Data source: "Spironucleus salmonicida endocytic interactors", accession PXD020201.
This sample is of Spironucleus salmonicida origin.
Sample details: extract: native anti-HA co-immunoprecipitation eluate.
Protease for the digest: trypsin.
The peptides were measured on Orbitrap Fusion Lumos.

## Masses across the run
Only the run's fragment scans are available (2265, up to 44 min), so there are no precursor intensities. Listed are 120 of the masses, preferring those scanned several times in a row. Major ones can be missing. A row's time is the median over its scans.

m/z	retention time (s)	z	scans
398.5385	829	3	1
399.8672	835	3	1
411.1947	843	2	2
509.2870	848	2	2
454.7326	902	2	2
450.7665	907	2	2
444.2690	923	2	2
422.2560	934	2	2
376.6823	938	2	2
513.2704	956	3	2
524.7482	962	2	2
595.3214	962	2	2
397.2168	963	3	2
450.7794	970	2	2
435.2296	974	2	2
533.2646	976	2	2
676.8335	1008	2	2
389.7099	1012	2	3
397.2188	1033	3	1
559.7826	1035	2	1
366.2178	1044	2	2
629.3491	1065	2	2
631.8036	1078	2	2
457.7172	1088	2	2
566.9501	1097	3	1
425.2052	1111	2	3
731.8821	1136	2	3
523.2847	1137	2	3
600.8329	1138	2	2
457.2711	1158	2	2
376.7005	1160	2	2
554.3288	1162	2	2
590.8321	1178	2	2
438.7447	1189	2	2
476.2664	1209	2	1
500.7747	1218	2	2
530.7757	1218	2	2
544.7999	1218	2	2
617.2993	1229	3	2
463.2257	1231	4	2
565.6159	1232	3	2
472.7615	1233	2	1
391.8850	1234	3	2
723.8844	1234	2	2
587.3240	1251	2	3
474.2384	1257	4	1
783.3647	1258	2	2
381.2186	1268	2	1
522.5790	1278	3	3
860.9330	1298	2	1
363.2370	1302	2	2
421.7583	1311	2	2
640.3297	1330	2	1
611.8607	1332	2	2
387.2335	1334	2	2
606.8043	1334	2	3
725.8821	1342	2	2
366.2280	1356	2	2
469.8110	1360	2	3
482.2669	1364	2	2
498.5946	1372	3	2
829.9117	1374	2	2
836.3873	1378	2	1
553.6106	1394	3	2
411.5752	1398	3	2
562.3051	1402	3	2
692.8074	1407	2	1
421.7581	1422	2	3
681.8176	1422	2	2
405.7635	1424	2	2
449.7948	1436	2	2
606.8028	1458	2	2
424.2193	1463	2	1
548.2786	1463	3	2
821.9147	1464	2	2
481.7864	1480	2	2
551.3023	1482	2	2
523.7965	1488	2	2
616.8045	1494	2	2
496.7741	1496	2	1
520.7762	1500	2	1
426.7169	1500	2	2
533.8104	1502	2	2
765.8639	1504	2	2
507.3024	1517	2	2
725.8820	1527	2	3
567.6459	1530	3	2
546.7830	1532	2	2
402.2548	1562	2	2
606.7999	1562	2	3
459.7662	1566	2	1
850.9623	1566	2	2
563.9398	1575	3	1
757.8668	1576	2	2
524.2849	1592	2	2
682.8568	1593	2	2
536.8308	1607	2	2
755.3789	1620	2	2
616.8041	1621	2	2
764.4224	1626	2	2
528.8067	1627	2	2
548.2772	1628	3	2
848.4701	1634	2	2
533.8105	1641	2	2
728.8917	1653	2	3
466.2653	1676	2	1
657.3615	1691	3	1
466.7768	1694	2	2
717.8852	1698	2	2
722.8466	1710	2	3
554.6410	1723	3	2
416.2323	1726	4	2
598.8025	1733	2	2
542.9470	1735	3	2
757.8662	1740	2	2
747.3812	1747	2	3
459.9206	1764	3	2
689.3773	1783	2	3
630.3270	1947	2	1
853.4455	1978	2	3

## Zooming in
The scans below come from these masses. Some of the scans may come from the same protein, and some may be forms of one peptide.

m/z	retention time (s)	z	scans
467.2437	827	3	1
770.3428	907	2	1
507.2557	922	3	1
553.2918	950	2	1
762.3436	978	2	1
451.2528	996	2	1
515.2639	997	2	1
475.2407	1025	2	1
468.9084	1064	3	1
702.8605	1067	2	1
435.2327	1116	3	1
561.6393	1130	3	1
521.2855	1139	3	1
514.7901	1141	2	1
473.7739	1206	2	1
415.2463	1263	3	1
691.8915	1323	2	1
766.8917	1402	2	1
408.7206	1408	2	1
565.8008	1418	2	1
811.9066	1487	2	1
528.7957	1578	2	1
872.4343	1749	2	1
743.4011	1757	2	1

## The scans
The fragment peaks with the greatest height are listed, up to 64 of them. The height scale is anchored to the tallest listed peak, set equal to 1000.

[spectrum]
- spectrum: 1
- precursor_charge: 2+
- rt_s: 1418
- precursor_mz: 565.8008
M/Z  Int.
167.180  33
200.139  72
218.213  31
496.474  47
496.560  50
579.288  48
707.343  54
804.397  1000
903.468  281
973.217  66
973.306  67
Assignments:
579.29 y4
707.34 y5 +Q
804.40 y6 +P
903.47 y7 +V
200.14 a2
Rank 1: NIVPQFEQR
Chance of being right: 0.98

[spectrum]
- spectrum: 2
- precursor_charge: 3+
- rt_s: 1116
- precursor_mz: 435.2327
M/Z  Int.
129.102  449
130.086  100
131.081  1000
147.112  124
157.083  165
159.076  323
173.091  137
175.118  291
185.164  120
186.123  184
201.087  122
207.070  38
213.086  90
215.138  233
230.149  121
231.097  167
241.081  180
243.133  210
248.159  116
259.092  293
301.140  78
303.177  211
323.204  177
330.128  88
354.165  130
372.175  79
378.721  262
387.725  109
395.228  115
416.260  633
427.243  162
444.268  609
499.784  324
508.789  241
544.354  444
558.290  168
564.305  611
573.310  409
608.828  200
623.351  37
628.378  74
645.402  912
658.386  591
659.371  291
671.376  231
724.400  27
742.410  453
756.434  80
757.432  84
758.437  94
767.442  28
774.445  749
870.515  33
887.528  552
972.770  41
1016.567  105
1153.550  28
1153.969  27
Assignments:
175.12 y1 +R
303.18 y2 +Q
416.26 y3 +L
544.35 y4 +K
645.40 y5 +T
323.20 y5^2+
774.45 y6 +E
387.73 y6^2+
887.53 y7 +L
444.27 y7^2+
1016.57 y8 +E
508.79 y8^2+
573.31 y9^2+ +E
608.83 y10^2+ +A
159.08 b2 +SA
628.38 y5-NH3
756.43 y6-H2O
378.72 y6-H2O^2+
499.78 y8-H2O^2+
564.31 y9-H2O^2+
131.08 a2
173.09 internal AE-CO
201.09 internal AE
213.09 internal ET-H2O
215.14 internal EL-CO
230.15 internal TK
231.10 internal ET
241.08 internal EE-H2O
243.13 internal EL
259.09 internal EE
330.13 internal AEE
354.17 internal EEL-H2O
372.18 internal EEL
Rank 1: SAEELETKLQR
Chance of being right: 0.99
Probably mixed in: KAIYFTK (2+), giving y1 147.11, y2 248.16, y3 395.23, y4 558.29, b5 623.35, y5 671.38, b6 724.40, y6 742.41

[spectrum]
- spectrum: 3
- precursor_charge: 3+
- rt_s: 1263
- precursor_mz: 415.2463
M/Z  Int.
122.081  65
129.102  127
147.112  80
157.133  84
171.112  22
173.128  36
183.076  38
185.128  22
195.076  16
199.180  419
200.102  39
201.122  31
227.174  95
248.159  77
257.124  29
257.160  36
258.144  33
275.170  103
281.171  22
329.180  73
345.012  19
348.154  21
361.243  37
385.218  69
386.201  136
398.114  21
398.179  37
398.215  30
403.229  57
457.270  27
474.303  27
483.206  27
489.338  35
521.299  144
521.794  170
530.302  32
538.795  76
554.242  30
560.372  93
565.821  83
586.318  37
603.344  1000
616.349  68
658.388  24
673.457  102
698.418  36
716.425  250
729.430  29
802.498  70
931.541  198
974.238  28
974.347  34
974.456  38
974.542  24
Assignments:
147.11 y1 +K
248.16 y2 +T
361.24 y3 +I
489.34 y4 +K
560.37 y5 +A
673.46 y6 +L
802.50 y7 +E
931.54 y8 +E
530.30 y9^2+ +Q
565.82 y10^2+ +A
185.13 b2 +LA
129.10 y1-H2O
457.27 y8-H2O^2+
521.30 y9-H2O^2+
521.79 y9-NH3^2+
554.24 b5-NH3
157.13 a2
Rank 1: LAQEELAKITK
Chance of being right: 0.99

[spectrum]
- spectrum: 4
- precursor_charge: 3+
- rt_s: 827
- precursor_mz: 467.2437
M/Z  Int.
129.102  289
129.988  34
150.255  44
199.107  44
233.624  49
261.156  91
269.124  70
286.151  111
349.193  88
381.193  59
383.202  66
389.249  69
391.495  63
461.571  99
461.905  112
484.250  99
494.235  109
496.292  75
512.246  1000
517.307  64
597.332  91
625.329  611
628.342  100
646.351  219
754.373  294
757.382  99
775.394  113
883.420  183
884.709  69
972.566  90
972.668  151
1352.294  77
Assignments:
261.16 y2 +NK
389.25 y3 +K
517.31 y4 +Q
646.35 y5 +E
775.39 y6 +E
286.15 b2 +ER
383.20 b3 +P
512.25 b4 +E
625.33 b5 +L
754.37 b6 +E
883.42 b7 +E
129.10 y1-H2O
628.34 y5-H2O
757.38 y6-H2O
269.12 b2-NH3
494.24 b4-H2O
484.25 a4
597.33 a5
461.57 precursor-NH3^3+
461.91 precursor-NH3^3+ isotope
Rank 1: ERPELEEQKNK
Chance of being right: 0.99

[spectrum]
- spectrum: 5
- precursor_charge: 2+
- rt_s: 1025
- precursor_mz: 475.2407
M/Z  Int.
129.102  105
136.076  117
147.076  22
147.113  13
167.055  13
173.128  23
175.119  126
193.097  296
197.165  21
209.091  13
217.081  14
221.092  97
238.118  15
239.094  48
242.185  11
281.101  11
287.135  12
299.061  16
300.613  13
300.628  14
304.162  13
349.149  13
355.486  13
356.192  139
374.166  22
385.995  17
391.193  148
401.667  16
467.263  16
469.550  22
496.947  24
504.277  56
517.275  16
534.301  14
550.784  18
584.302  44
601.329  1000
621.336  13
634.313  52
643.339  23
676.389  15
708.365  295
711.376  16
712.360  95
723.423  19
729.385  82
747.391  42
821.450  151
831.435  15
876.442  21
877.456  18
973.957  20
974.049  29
Assignments:
175.12 y1 +R
304.16 y2 +E
391.19 y3 +S
504.28 y4 +I
601.33 y5 +P
729.39 y6 +Q
221.09 b2 +GY
349.15 b3 +Q
287.14 y2-NH3
374.17 y3-NH3
584.30 y5-NH3
711.38 y6-H2O
712.36 y6-NH3
356.19 y6-H2O^2+
193.10 a2
217.08 internal SE
136.08 imm(Y)
Rank 1: GYQPISER
Chance of being right: 0.99
Probably mixed in: KISSPYVR (2+), giving b2 242.19, y4 534.30, y5 621.34, y6 708.37, y7 821.45

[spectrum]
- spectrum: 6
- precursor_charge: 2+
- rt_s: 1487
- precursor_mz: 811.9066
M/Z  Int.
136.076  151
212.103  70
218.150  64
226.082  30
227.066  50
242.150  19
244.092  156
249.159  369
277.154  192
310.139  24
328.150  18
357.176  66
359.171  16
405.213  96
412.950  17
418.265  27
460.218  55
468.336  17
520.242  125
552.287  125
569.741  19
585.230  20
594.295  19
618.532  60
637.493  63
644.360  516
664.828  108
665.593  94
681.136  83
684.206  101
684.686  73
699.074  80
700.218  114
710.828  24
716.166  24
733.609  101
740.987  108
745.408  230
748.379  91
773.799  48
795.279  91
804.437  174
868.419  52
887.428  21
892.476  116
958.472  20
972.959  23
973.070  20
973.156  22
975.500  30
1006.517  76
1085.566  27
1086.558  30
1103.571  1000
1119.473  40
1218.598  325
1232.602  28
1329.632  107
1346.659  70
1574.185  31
Assignments:
218.15 y2 +AK
418.27 y4 +TV
644.36 y6 +PE
745.41 y7 +T
892.48 y8 +F
1006.52 y9 +N
1103.57 y10 +P
552.29 y10^2+
1218.60 y11 +D
1346.66 y12 +Q
277.15 b2 +YL
405.21 b3 +Q
520.24 b4 +D
1085.57 y10-H2O
1329.63 y12-NH3
664.83 y12-H2O^2+
249.16 a2
212.10 internal PN
242.15 internal LQ
244.09 internal QD
310.14 internal TPE-H2O
328.15 internal TPE
357.18 internal LQD
359.17 internal PNF
460.22 internal PNFT
136.08 imm(Y)
Rank 1: YLQDPNFTPETVAK
Chance of being right: 0.99

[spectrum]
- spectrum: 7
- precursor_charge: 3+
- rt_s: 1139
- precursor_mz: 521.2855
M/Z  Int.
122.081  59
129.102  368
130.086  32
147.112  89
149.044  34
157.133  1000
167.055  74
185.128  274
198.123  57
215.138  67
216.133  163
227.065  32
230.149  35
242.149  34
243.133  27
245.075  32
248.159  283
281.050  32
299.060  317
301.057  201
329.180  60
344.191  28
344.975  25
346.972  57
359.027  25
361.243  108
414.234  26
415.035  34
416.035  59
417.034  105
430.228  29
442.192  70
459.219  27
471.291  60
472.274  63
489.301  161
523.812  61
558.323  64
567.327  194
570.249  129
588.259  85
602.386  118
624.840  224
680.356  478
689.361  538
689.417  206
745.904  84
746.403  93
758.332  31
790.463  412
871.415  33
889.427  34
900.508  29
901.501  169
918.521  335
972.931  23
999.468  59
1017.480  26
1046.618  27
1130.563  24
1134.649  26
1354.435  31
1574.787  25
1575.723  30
Assignments:
147.11 y1 +K
248.16 y2 +T
361.24 y3 +I
489.30 y4 +Q
602.39 y5 +I
689.42 y6 +S
790.46 y7 +T
918.52 y8 +Q
1046.62 y9 +K
523.81 y9^2+
567.33 y10^2+ +S
624.84 y11^2+ +D
689.36 y12^2+ +E
745.90 y13^2+ +L
185.13 b2 +AL
129.10 y1-H2O
130.09 y1-NH3
230.15 y2-H2O
471.29 y4-H2O
472.27 y4-NH3
900.51 y8-H2O
901.50 y8-NH3
558.32 y10-H2O^2+
680.36 y12-H2O^2+
157.13 a2
198.12 internal SK-H2O
215.14 internal IT
216.13 internal SK
227.07 internal ED-H2O
242.15 internal IQ
243.13 internal LE
245.08 internal ED
329.18 internal SIQ
344.19 internal SKQ
430.23 internal QTSI
459.22 internal DSKQ
746.40 y13^2+ isotope
Rank 1: ALEDSKQTSIQITK
Chance of being right: 0.99

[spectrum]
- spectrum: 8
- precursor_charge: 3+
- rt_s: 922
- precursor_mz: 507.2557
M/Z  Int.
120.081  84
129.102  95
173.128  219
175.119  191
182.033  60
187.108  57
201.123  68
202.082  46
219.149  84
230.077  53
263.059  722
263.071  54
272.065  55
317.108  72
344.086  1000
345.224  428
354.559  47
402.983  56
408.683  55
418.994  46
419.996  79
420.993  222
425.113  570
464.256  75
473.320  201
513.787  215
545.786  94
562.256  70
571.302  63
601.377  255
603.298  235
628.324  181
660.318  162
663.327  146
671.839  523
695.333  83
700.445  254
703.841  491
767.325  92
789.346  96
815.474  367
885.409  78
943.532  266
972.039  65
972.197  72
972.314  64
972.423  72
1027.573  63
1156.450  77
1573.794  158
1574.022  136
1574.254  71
Assignments:
175.12 y1 +R
345.22 y3 +GI
473.32 y4 +K
601.38 y5 +Q
700.45 y6 +V
815.47 y7 +D
943.53 y8 +Q
545.79 y9^2+ +M(+15.99)
603.30 y10^2+ +D
660.32 y11^2+ +N
703.84 y12^2+ +S
201.12 b2 +IS
513.79 y9-CH4SO^2+
571.30 y10-CH4SO^2+
628.32 y11-CH4SO^2+
671.84 y12-CH4SO^2+
173.13 a2
317.11 internal SND
Rank 1: ISNDM(+15.99)QDVQKGIR
Chance of being right: 0.99

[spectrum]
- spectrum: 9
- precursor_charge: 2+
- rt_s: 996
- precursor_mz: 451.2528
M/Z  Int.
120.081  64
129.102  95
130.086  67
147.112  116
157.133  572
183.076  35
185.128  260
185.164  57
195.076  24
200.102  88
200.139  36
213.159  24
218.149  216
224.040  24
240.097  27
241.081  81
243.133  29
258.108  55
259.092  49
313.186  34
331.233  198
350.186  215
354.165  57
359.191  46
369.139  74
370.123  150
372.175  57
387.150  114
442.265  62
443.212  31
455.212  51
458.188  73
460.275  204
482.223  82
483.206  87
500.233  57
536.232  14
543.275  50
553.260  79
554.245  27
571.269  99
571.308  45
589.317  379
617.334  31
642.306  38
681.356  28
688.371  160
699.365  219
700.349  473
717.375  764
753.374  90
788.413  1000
Against scan 3, the neutral mass is about 342.23 Da lighter. The peaks in common include that scan's b2 and y1. Moved by the same mass, divided by the ion's charge: scan 3's y5 to 218.15 (y2 here), y6 to 331.23 (y3 here), y7 to 460.28 (y4 here), y8 to 589.32 (y5 here), y9^2+ to 359.19 (y6^2+ here).
Assignments:
147.11 y1 +K
218.15 y2 +A
331.23 y3 +L
460.28 y4 +E
589.32 y5 +E
717.38 y6 +Q
359.19 y6^2+
788.41 y7 +A
185.13 b2 +LA
313.19 b3 +Q
571.27 b5 +EE
129.10 y1-H2O
130.09 y1-NH3
200.14 y2-H2O
442.27 y4-H2O
571.31 y5-H2O
699.37 y6-H2O
700.35 y6-NH3
350.19 y6-H2O^2+
553.26 b5-H2O
554.25 b5-NH3
157.13 a2
543.28 a5
200.10 internal AQ
240.10 internal QE-H2O
241.08 internal EE-H2O
243.13 internal EL
258.11 internal QE
259.09 internal EE
354.17 internal EEL-H2O
369.14 internal QEE-H2O
372.18 internal EEL
387.15 internal QEE
443.21 internal EELA
458.19 internal AQEE
500.23 internal QEEL
Rank 1: LAQEELAK
Chance of being right: 0.99

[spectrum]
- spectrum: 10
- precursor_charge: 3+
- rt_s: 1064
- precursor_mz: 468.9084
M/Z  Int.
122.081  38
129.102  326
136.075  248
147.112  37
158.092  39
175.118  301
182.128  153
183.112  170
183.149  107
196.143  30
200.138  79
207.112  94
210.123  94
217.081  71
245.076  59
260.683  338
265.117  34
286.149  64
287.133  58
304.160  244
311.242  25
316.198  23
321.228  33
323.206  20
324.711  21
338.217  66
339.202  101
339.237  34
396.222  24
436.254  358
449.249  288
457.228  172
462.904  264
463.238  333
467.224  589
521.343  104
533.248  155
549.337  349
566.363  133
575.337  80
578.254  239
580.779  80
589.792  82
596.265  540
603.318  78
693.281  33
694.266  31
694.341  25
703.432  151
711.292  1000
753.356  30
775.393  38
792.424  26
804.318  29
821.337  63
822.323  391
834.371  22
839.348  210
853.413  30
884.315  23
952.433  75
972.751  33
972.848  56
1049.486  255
Assignments:
175.12 y1 +R
304.16 y2 +E
467.22 y3 +Y
596.27 y4 +E
711.29 y5 +D
839.35 y6 +Q
952.43 y7 +L
1049.49 y8 +P
566.36 b5
158.09 y1-NH3
286.15 y2-H2O
287.13 y2-NH3
578.25 y4-H2O
693.28 y5-H2O
694.27 y5-NH3
821.34 y6-H2O
822.32 y6-NH3
580.78 y9-NH3^2+
210.12 b2-H2O
338.22 b3-H2O
339.20 b3-NH3
436.25 b4-NH3
549.34 b5-NH3
792.42 b7-NH3
396.22 b7-H2O^2+
200.14 a2
462.90 precursor-H2O^3+
217.08 internal DE-CO
245.08 internal DE
339.24 internal KPL
136.08 imm(Y)
463.24 precursor-H2O^3+ isotope
Rank 1: QVKPLQDEYER
Chance of being right: 0.99

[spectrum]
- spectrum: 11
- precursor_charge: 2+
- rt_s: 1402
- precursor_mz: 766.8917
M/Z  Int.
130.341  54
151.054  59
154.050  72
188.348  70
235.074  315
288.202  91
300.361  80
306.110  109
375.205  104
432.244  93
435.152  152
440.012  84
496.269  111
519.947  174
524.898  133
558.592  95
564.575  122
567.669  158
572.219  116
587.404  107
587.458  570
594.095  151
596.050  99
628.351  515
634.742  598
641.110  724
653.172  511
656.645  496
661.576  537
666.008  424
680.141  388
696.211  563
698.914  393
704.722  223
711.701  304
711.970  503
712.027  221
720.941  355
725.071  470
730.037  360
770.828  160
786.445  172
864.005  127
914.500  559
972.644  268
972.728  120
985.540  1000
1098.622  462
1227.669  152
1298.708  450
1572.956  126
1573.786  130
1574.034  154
Assignments:
288.20 y2 +LR
786.45 y6
914.50 y7 +Q
985.54 y8 +A
1098.62 y9 +L
1227.67 y10 +E
1298.71 y11 +A
235.07 b2 +SM(+15.99)
306.11 b3 +A
435.15 b4 +E
Rank 1: SM(+15.99)AELAQQQELLR
Chance of being right: 0.99

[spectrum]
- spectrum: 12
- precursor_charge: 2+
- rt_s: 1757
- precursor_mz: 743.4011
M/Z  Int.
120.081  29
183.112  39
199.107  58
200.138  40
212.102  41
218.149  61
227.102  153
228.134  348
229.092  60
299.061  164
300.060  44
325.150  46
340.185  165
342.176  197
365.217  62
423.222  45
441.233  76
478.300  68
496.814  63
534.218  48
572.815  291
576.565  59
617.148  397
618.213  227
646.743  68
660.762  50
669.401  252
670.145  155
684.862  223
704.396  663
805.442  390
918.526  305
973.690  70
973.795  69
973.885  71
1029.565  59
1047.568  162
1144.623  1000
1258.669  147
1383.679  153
Assignments:
218.15 y2 +AK
365.22 y3 +F
478.30 y4 +L
704.40 y6 +PE
805.44 y7 +T
918.53 y8 +L
1047.57 y9 +E
1144.62 y10 +P
572.82 y10^2+
1258.67 y11 +N
228.13 b2 +LN
342.18 b3 +N
1029.57 y9-H2O
325.15 b3-NH3
200.14 a2
199.11 internal TP
212.10 internal NP
227.10 internal PE
229.09 internal NN
340.19 internal PEL
441.23 internal PELT
120.08 imm(F)
Rank 1: LNNPELTPELFAK
Chance of being right: 0.99

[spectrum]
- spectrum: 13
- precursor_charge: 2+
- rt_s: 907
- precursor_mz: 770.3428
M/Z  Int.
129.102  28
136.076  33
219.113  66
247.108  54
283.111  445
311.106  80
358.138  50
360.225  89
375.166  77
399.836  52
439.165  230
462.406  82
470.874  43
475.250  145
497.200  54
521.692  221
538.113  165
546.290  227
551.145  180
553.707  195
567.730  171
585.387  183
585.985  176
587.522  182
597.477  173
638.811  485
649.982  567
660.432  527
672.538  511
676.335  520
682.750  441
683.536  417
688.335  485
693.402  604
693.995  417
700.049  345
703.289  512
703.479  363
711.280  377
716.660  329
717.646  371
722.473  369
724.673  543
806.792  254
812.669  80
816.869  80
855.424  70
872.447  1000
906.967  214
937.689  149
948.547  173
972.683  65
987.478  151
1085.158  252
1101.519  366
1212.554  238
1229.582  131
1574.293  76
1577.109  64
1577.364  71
Assignments:
360.23 y3 +NVK
475.25 y4 +D
546.29 y5 +A
872.45 y8 +PTQ
987.48 y9 +D
1101.52 y10 +N
1229.58 y11 +Q
311.11 b2 +M(+15.99)Y
439.17 b3 +Q
129.10 y1-H2O
855.42 y8-NH3
1212.55 y11-NH3
247.11 b2-CH4SO
375.17 b3-CH4SO
283.11 a2
358.14 internal QND
136.08 imm(Y)
Rank 1: M(+15.99)YQNDPTQADNVK
Chance of being right: 0.99

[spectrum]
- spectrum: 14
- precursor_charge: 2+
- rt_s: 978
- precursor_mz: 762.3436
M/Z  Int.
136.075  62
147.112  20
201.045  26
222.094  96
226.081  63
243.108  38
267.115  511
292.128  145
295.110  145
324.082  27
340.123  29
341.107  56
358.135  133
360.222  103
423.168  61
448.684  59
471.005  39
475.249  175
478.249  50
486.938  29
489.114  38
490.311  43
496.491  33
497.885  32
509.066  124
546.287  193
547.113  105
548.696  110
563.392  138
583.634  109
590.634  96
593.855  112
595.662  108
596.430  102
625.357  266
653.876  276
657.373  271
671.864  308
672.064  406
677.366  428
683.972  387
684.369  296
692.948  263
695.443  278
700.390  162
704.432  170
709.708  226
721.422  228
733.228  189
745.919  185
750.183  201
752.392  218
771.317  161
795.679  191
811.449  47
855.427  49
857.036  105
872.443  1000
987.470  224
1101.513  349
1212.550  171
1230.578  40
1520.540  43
Against scan 13, this peptide measures about 16.00 Da lighter. Shared peaks include scan 13's y3, y4, y5, y8, y9 and y10. Shifted by that mass: scan 13's b2 to 295.11, b3 to 423.17.
Assignments:
147.11 y1 +K
360.22 y3 +NV
475.25 y4 +D
546.29 y5 +A
872.44 y8 +PTQ
987.47 y9 +D
1101.51 y10 +N
295.11 b2 +MY
423.17 b3 +Q
1212.55 y11-NH3
267.12 a2
358.14 internal QND
136.08 imm(Y)
Rank 1: MYQNDPTQADNVK
Chance of being right: 0.99

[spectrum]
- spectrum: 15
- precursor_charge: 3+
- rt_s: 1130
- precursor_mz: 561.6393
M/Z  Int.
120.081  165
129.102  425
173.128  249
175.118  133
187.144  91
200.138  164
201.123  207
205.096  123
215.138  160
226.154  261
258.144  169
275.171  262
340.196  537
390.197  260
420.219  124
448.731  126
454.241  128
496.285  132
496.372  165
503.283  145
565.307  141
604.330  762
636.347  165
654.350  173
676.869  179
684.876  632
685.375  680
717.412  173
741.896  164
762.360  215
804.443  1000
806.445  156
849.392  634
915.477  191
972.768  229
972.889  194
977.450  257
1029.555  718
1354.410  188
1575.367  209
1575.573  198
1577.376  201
Assignments:
275.17 y2 +QK
390.20 y3 +D
503.28 y4 +I
604.33 y5 +T
717.41 y6 +L
804.44 y7 +S
1029.56 y9 +PQ
636.35 y11^2+ +KN
684.88 y12^2+ +P
741.90 y13^2+ +N
201.12 b2 +LS
654.35 b6
129.10 y1-H2O
258.14 y2-NH3
915.48 y8-NH3
173.13 a2
187.14 internal LT-CO
215.14 internal LT
226.15 internal PK
340.20 internal NPK
454.24 internal NPKN
565.31 internal PKNPQ
685.38 y12^2+ isotope
Rank 1: LSNPKNPQSLTIDQK
Chance of being right: 0.99

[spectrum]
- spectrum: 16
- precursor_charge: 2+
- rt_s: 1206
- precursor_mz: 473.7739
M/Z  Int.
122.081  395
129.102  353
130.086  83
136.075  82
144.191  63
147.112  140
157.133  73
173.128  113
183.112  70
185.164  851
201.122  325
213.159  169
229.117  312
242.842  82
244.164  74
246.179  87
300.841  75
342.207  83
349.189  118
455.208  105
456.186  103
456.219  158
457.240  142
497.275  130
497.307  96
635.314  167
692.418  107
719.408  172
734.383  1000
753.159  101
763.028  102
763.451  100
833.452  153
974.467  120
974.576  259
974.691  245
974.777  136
Assignments:
147.11 y1 +K
349.19 y3 +AM
635.31 y6 +NTA
734.38 y7 +V
833.45 y8 +V
213.16 b2 +IV
129.10 y1-H2O
130.09 y1-NH3
185.16 a2
Rank 1: IVVNTAAMK
Chance of being right: 0.90

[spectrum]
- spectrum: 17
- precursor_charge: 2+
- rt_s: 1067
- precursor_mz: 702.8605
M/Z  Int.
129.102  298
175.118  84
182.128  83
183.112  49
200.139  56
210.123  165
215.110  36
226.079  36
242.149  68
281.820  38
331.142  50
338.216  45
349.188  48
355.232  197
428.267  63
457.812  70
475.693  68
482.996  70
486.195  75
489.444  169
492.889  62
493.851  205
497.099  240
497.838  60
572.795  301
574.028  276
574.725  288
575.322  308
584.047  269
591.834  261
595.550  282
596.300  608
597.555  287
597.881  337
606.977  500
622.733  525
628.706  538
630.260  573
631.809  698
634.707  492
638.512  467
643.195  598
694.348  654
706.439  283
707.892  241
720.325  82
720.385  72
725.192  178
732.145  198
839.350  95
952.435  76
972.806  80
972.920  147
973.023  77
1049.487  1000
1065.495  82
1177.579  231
Same neutral mass as scan 10, in a different charge state and at about the same time. Shared peaks include that scan's y1, y6, y7 and y8.
Assignments:
175.12 y1 +R
839.35 y6
952.44 y7 +L
1049.49 y8 +P
1177.58 y9 +K
210.12 b2-H2O
338.22 b3-H2O
200.14 a2
694.35 precursor-NH3^2+
Rank 1: QVKPLQDEYER
Chance of being right: 0.99

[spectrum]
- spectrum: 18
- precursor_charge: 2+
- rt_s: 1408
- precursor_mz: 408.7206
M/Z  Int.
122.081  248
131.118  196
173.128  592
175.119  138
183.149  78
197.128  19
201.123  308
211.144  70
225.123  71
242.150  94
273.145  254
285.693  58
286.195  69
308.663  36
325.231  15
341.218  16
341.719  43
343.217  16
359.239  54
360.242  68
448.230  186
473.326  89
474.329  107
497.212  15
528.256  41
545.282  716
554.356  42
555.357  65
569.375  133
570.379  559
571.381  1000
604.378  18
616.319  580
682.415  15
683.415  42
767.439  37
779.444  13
Assignments:
175.12 y1 +R
448.23 y3 +WS
545.28 y4 +P
273.15 y4^2+
616.32 y5 +A
308.66 y5^2+
201.12 b2 +SL
528.26 y4-NH3
173.13 a2
Rank 1: SLAPWSR
Chance of being right: 0.95

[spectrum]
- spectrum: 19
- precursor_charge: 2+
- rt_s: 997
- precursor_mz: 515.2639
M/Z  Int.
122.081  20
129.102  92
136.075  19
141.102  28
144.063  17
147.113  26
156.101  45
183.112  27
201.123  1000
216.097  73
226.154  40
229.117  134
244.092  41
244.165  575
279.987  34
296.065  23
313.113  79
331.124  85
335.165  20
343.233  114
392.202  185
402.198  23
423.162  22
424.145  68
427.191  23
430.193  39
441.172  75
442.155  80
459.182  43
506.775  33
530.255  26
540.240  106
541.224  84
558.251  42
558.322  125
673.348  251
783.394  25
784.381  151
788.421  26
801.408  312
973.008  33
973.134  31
Assignments:
147.11 y1 +K
244.17 y2 +P
343.23 y3 +V
558.32 y5 +SQ
673.35 y6 +D
801.41 y7 +Q
229.12 b2 +DI
129.10 y1-H2O
226.15 y2-H2O
783.39 y7-H2O
784.38 y7-NH3
392.20 y7-H2O^2+
541.22 b5-H2O
201.12 a2
216.10 internal SQ
244.09 internal QD
313.11 internal QDS-H2O
331.12 internal QDS
430.19 internal DSQV
459.18 internal QDSQ
Rank 1: DIQDSQVPK
Chance of being right: 0.99

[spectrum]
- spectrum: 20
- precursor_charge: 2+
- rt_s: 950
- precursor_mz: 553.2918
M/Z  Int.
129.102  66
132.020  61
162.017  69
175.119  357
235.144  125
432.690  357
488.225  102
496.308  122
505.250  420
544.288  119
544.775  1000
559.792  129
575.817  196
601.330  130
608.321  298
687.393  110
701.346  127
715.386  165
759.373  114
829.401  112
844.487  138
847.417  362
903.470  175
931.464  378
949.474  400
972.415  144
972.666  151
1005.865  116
Against scan 5, the neutral mass is about 156.10 Da heavier. Recurring here: that scan's y1 and y5. Moved by the same mass: scan 5's b3 to 505.25 (b4 here).
Assignments:
175.12 y1 +R
601.33 y5
949.47 y8 +GYQ
505.25 b4
715.39 b6 +PI
931.46 b8 +SE
488.23 b4-NH3
687.39 a6
903.47 a8
544.29 precursor-H2O^2+
544.78 precursor-NH3^2+
Rank 1: RGYQPISER
Chance of being right: 0.98

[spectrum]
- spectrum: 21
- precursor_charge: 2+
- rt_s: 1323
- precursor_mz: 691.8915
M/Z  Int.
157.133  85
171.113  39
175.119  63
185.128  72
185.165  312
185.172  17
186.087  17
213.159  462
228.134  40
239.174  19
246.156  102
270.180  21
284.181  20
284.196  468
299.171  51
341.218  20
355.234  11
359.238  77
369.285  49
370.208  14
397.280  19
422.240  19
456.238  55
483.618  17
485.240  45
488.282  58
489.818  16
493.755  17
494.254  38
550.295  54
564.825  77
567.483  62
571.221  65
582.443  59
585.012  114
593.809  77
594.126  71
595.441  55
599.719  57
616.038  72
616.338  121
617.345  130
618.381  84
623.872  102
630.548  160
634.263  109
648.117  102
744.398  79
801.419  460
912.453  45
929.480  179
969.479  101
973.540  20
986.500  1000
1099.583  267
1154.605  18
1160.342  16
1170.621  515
Assignments:
175.12 y1 +R
246.16 y2 +A
359.24 y3 +I
488.28 y4 +E
616.34 y5 +Q
744.40 y6 +Q
801.42 y7 +G
929.48 y8 +Q
986.50 y9 +G
493.76 y9^2+
1099.58 y10 +L
550.30 y10^2+
1170.62 y11 +A
213.16 b2 +IV
284.20 b3 +A
397.28 b4 +L
912.45 y8-NH3
456.24 y8-H2O^2+
969.48 y9-NH3
485.24 y9-NH3^2+
185.17 a2
369.29 a4
157.13 internal AL-CO
171.11 internal VA
185.13 internal AL
186.09 internal GQ
299.17 internal LGQ
341.22 internal VALG
370.21 internal ALGQ
Rank 1: IVALGQGQQEIAR
Chance of being right: 0.99

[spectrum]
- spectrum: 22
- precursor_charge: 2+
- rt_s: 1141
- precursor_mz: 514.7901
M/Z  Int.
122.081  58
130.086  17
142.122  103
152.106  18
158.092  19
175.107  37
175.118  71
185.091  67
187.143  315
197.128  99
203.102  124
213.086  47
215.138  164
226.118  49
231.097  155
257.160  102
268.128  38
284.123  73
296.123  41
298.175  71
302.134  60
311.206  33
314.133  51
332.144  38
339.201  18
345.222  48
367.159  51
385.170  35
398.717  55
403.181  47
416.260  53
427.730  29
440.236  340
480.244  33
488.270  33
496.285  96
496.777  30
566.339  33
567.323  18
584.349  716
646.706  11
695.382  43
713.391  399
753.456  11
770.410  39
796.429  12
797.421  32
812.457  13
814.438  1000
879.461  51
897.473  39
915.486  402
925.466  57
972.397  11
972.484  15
Assignments:
175.12 y1 +R
345.22 y3 +GI
416.26 y4 +A
257.16 y5^2+ +P
584.35 y6 +A
713.39 y7 +E
814.44 y8 +T
915.49 y9 +T
215.14 b2 +IT
158.09 y1-NH3
496.29 y5-NH3
567.32 y6-NH3
695.38 y7-H2O
796.43 y8-H2O
398.72 y8-H2O^2+
897.47 y9-H2O
197.13 b2-H2O
298.18 b3-H2O
187.14 a2
175.11 internal TT-CO
185.09 internal TT-H2O
203.10 internal TT
213.09 internal TE-H2O
226.12 internal PAG
231.10 internal TE
284.12 internal TEA-H2O
302.13 internal TEA
314.13 internal TTE-H2O
332.14 internal TTE
339.20 internal PAGI
403.18 internal TTEA
Rank 1: ITTEAPAGIR
Chance of being right: 0.99

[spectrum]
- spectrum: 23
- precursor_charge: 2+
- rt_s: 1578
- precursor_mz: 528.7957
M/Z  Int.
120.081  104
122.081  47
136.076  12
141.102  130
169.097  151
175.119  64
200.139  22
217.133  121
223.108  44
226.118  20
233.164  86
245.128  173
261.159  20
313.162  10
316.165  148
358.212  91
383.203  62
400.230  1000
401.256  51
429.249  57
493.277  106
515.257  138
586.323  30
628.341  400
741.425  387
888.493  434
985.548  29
Assignments:
175.12 y1 +R
400.23 y3 +PQ
515.26 y4 +D
628.34 y5 +I
741.43 y6 +I
888.49 y7 +F
985.55 y8 +P
493.28 y8^2+
169.10 b2 +AP
316.17 b3 +F
429.25 b4 +I
383.20 y3-NH3
141.10 a2
401.26 a4
217.13 internal PF-CO
226.12 internal PQ
233.16 internal FI-CO
245.13 internal PF
261.16 internal FI
358.21 internal PFI
586.32 internal PFIID
120.08 imm(F)
Rank 1: APFIIDPQR
Chance of being right: 0.99

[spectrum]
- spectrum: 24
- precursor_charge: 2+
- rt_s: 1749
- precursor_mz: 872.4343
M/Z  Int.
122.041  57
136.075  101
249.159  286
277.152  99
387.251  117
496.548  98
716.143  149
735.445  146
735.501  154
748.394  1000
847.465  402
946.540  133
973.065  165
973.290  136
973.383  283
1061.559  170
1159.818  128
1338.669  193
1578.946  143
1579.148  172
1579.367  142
Assignments:
748.39 y6
847.47 y7 +V
946.54 y8 +V
1061.56 y9 +D
1338.67 y11 +NY
277.15 b2 +YI
249.16 a2
136.08 imm(Y)
Rank 1: YIENYDVVPYEAIR
Chance of being right: 0.90

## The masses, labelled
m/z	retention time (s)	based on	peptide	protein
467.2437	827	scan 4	ERPELEEQKNK	Dynein heavy chain (V6LX80)
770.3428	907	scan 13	M(+15.99)YQNDPTQADNVK	Dynein heavy chain (V6LX80)
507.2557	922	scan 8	ISNDM(+15.99)QDVQKGIR	Dynein heavy chain (V6LX80)
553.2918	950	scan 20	RGYQPISER	Dynein heavy chain (V6LX80)
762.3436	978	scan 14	MYQNDPTQADNVK	Dynein heavy chain (V6LX80)
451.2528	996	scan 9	LAQEELAK	Dynein heavy chain (V6LX80)
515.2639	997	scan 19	DIQDSQVPK	Dynein heavy chain (V6LX80)
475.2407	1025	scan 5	GYQPISER	Dynein heavy chain (V6LX80)
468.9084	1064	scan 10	QVKPLQDEYER	Dynein heavy chain (V6LX80)
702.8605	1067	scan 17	QVKPLQDEYER	Dynein heavy chain (V6LX80)
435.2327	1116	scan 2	SAEELETKLQR	Dynein heavy chain (V6LX80)
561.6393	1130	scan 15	LSNPKNPQSLTIDQK	Dynein heavy chain (V6LX80)
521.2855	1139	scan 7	ALEDSKQTSIQITK	Dynein heavy chain (V6LX80)
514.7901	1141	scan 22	ITTEAPAGIR	Dynein heavy chain (V6LX80)
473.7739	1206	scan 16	IVVNTAAMK	Dynein heavy chain (V6LX80)
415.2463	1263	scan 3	LAQEELAKITK	Dynein heavy chain (V6LX80)
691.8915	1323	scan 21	IVALGQGQQEIAR	Dynein heavy chain (V6LX80)
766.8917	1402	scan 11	SM(+15.99)AELAQQQELLR	Dynein heavy chain (V6LX80)
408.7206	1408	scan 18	SLAPWSR	Dynein heavy chain (V6LX80)
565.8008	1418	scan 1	NIVPQFEQR	Dynein heavy chain (V6LX80)
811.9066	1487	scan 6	YLQDPNFTPETVAK	Dynein heavy chain (V6LX80)
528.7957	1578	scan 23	APFIIDPQR	Dynein heavy chain (V6LX80)
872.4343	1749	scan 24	YIENYDVVPYEAIR	Dynein heavy chain (V6LX80)
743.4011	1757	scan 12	LNNPELTPELFAK	Dynein heavy chain (V6LX80)

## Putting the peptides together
- Scans 1, 2, 3, 4, 5, 6, 7, 8, 9, 10, 11, 12, 13, 14, 15, 16, 17, 18, 19, 20, 21, 22, 23 and 24: 22 peptides of Dynein heavy chain (SS50377_14661, V6LX80). These scans cover residues 3752-3765, 3789-3823, 3845-3855, 3968-3976, 3985-3997, 4071-4083, 4108-4127, 4160-4173, 4190-4198, 4334-4342, 4454-4466, 4533-4542, 4571-4585, 4635-4648, 4839-4851, 4885-4891 and 4957-4965 of its 5071 residues.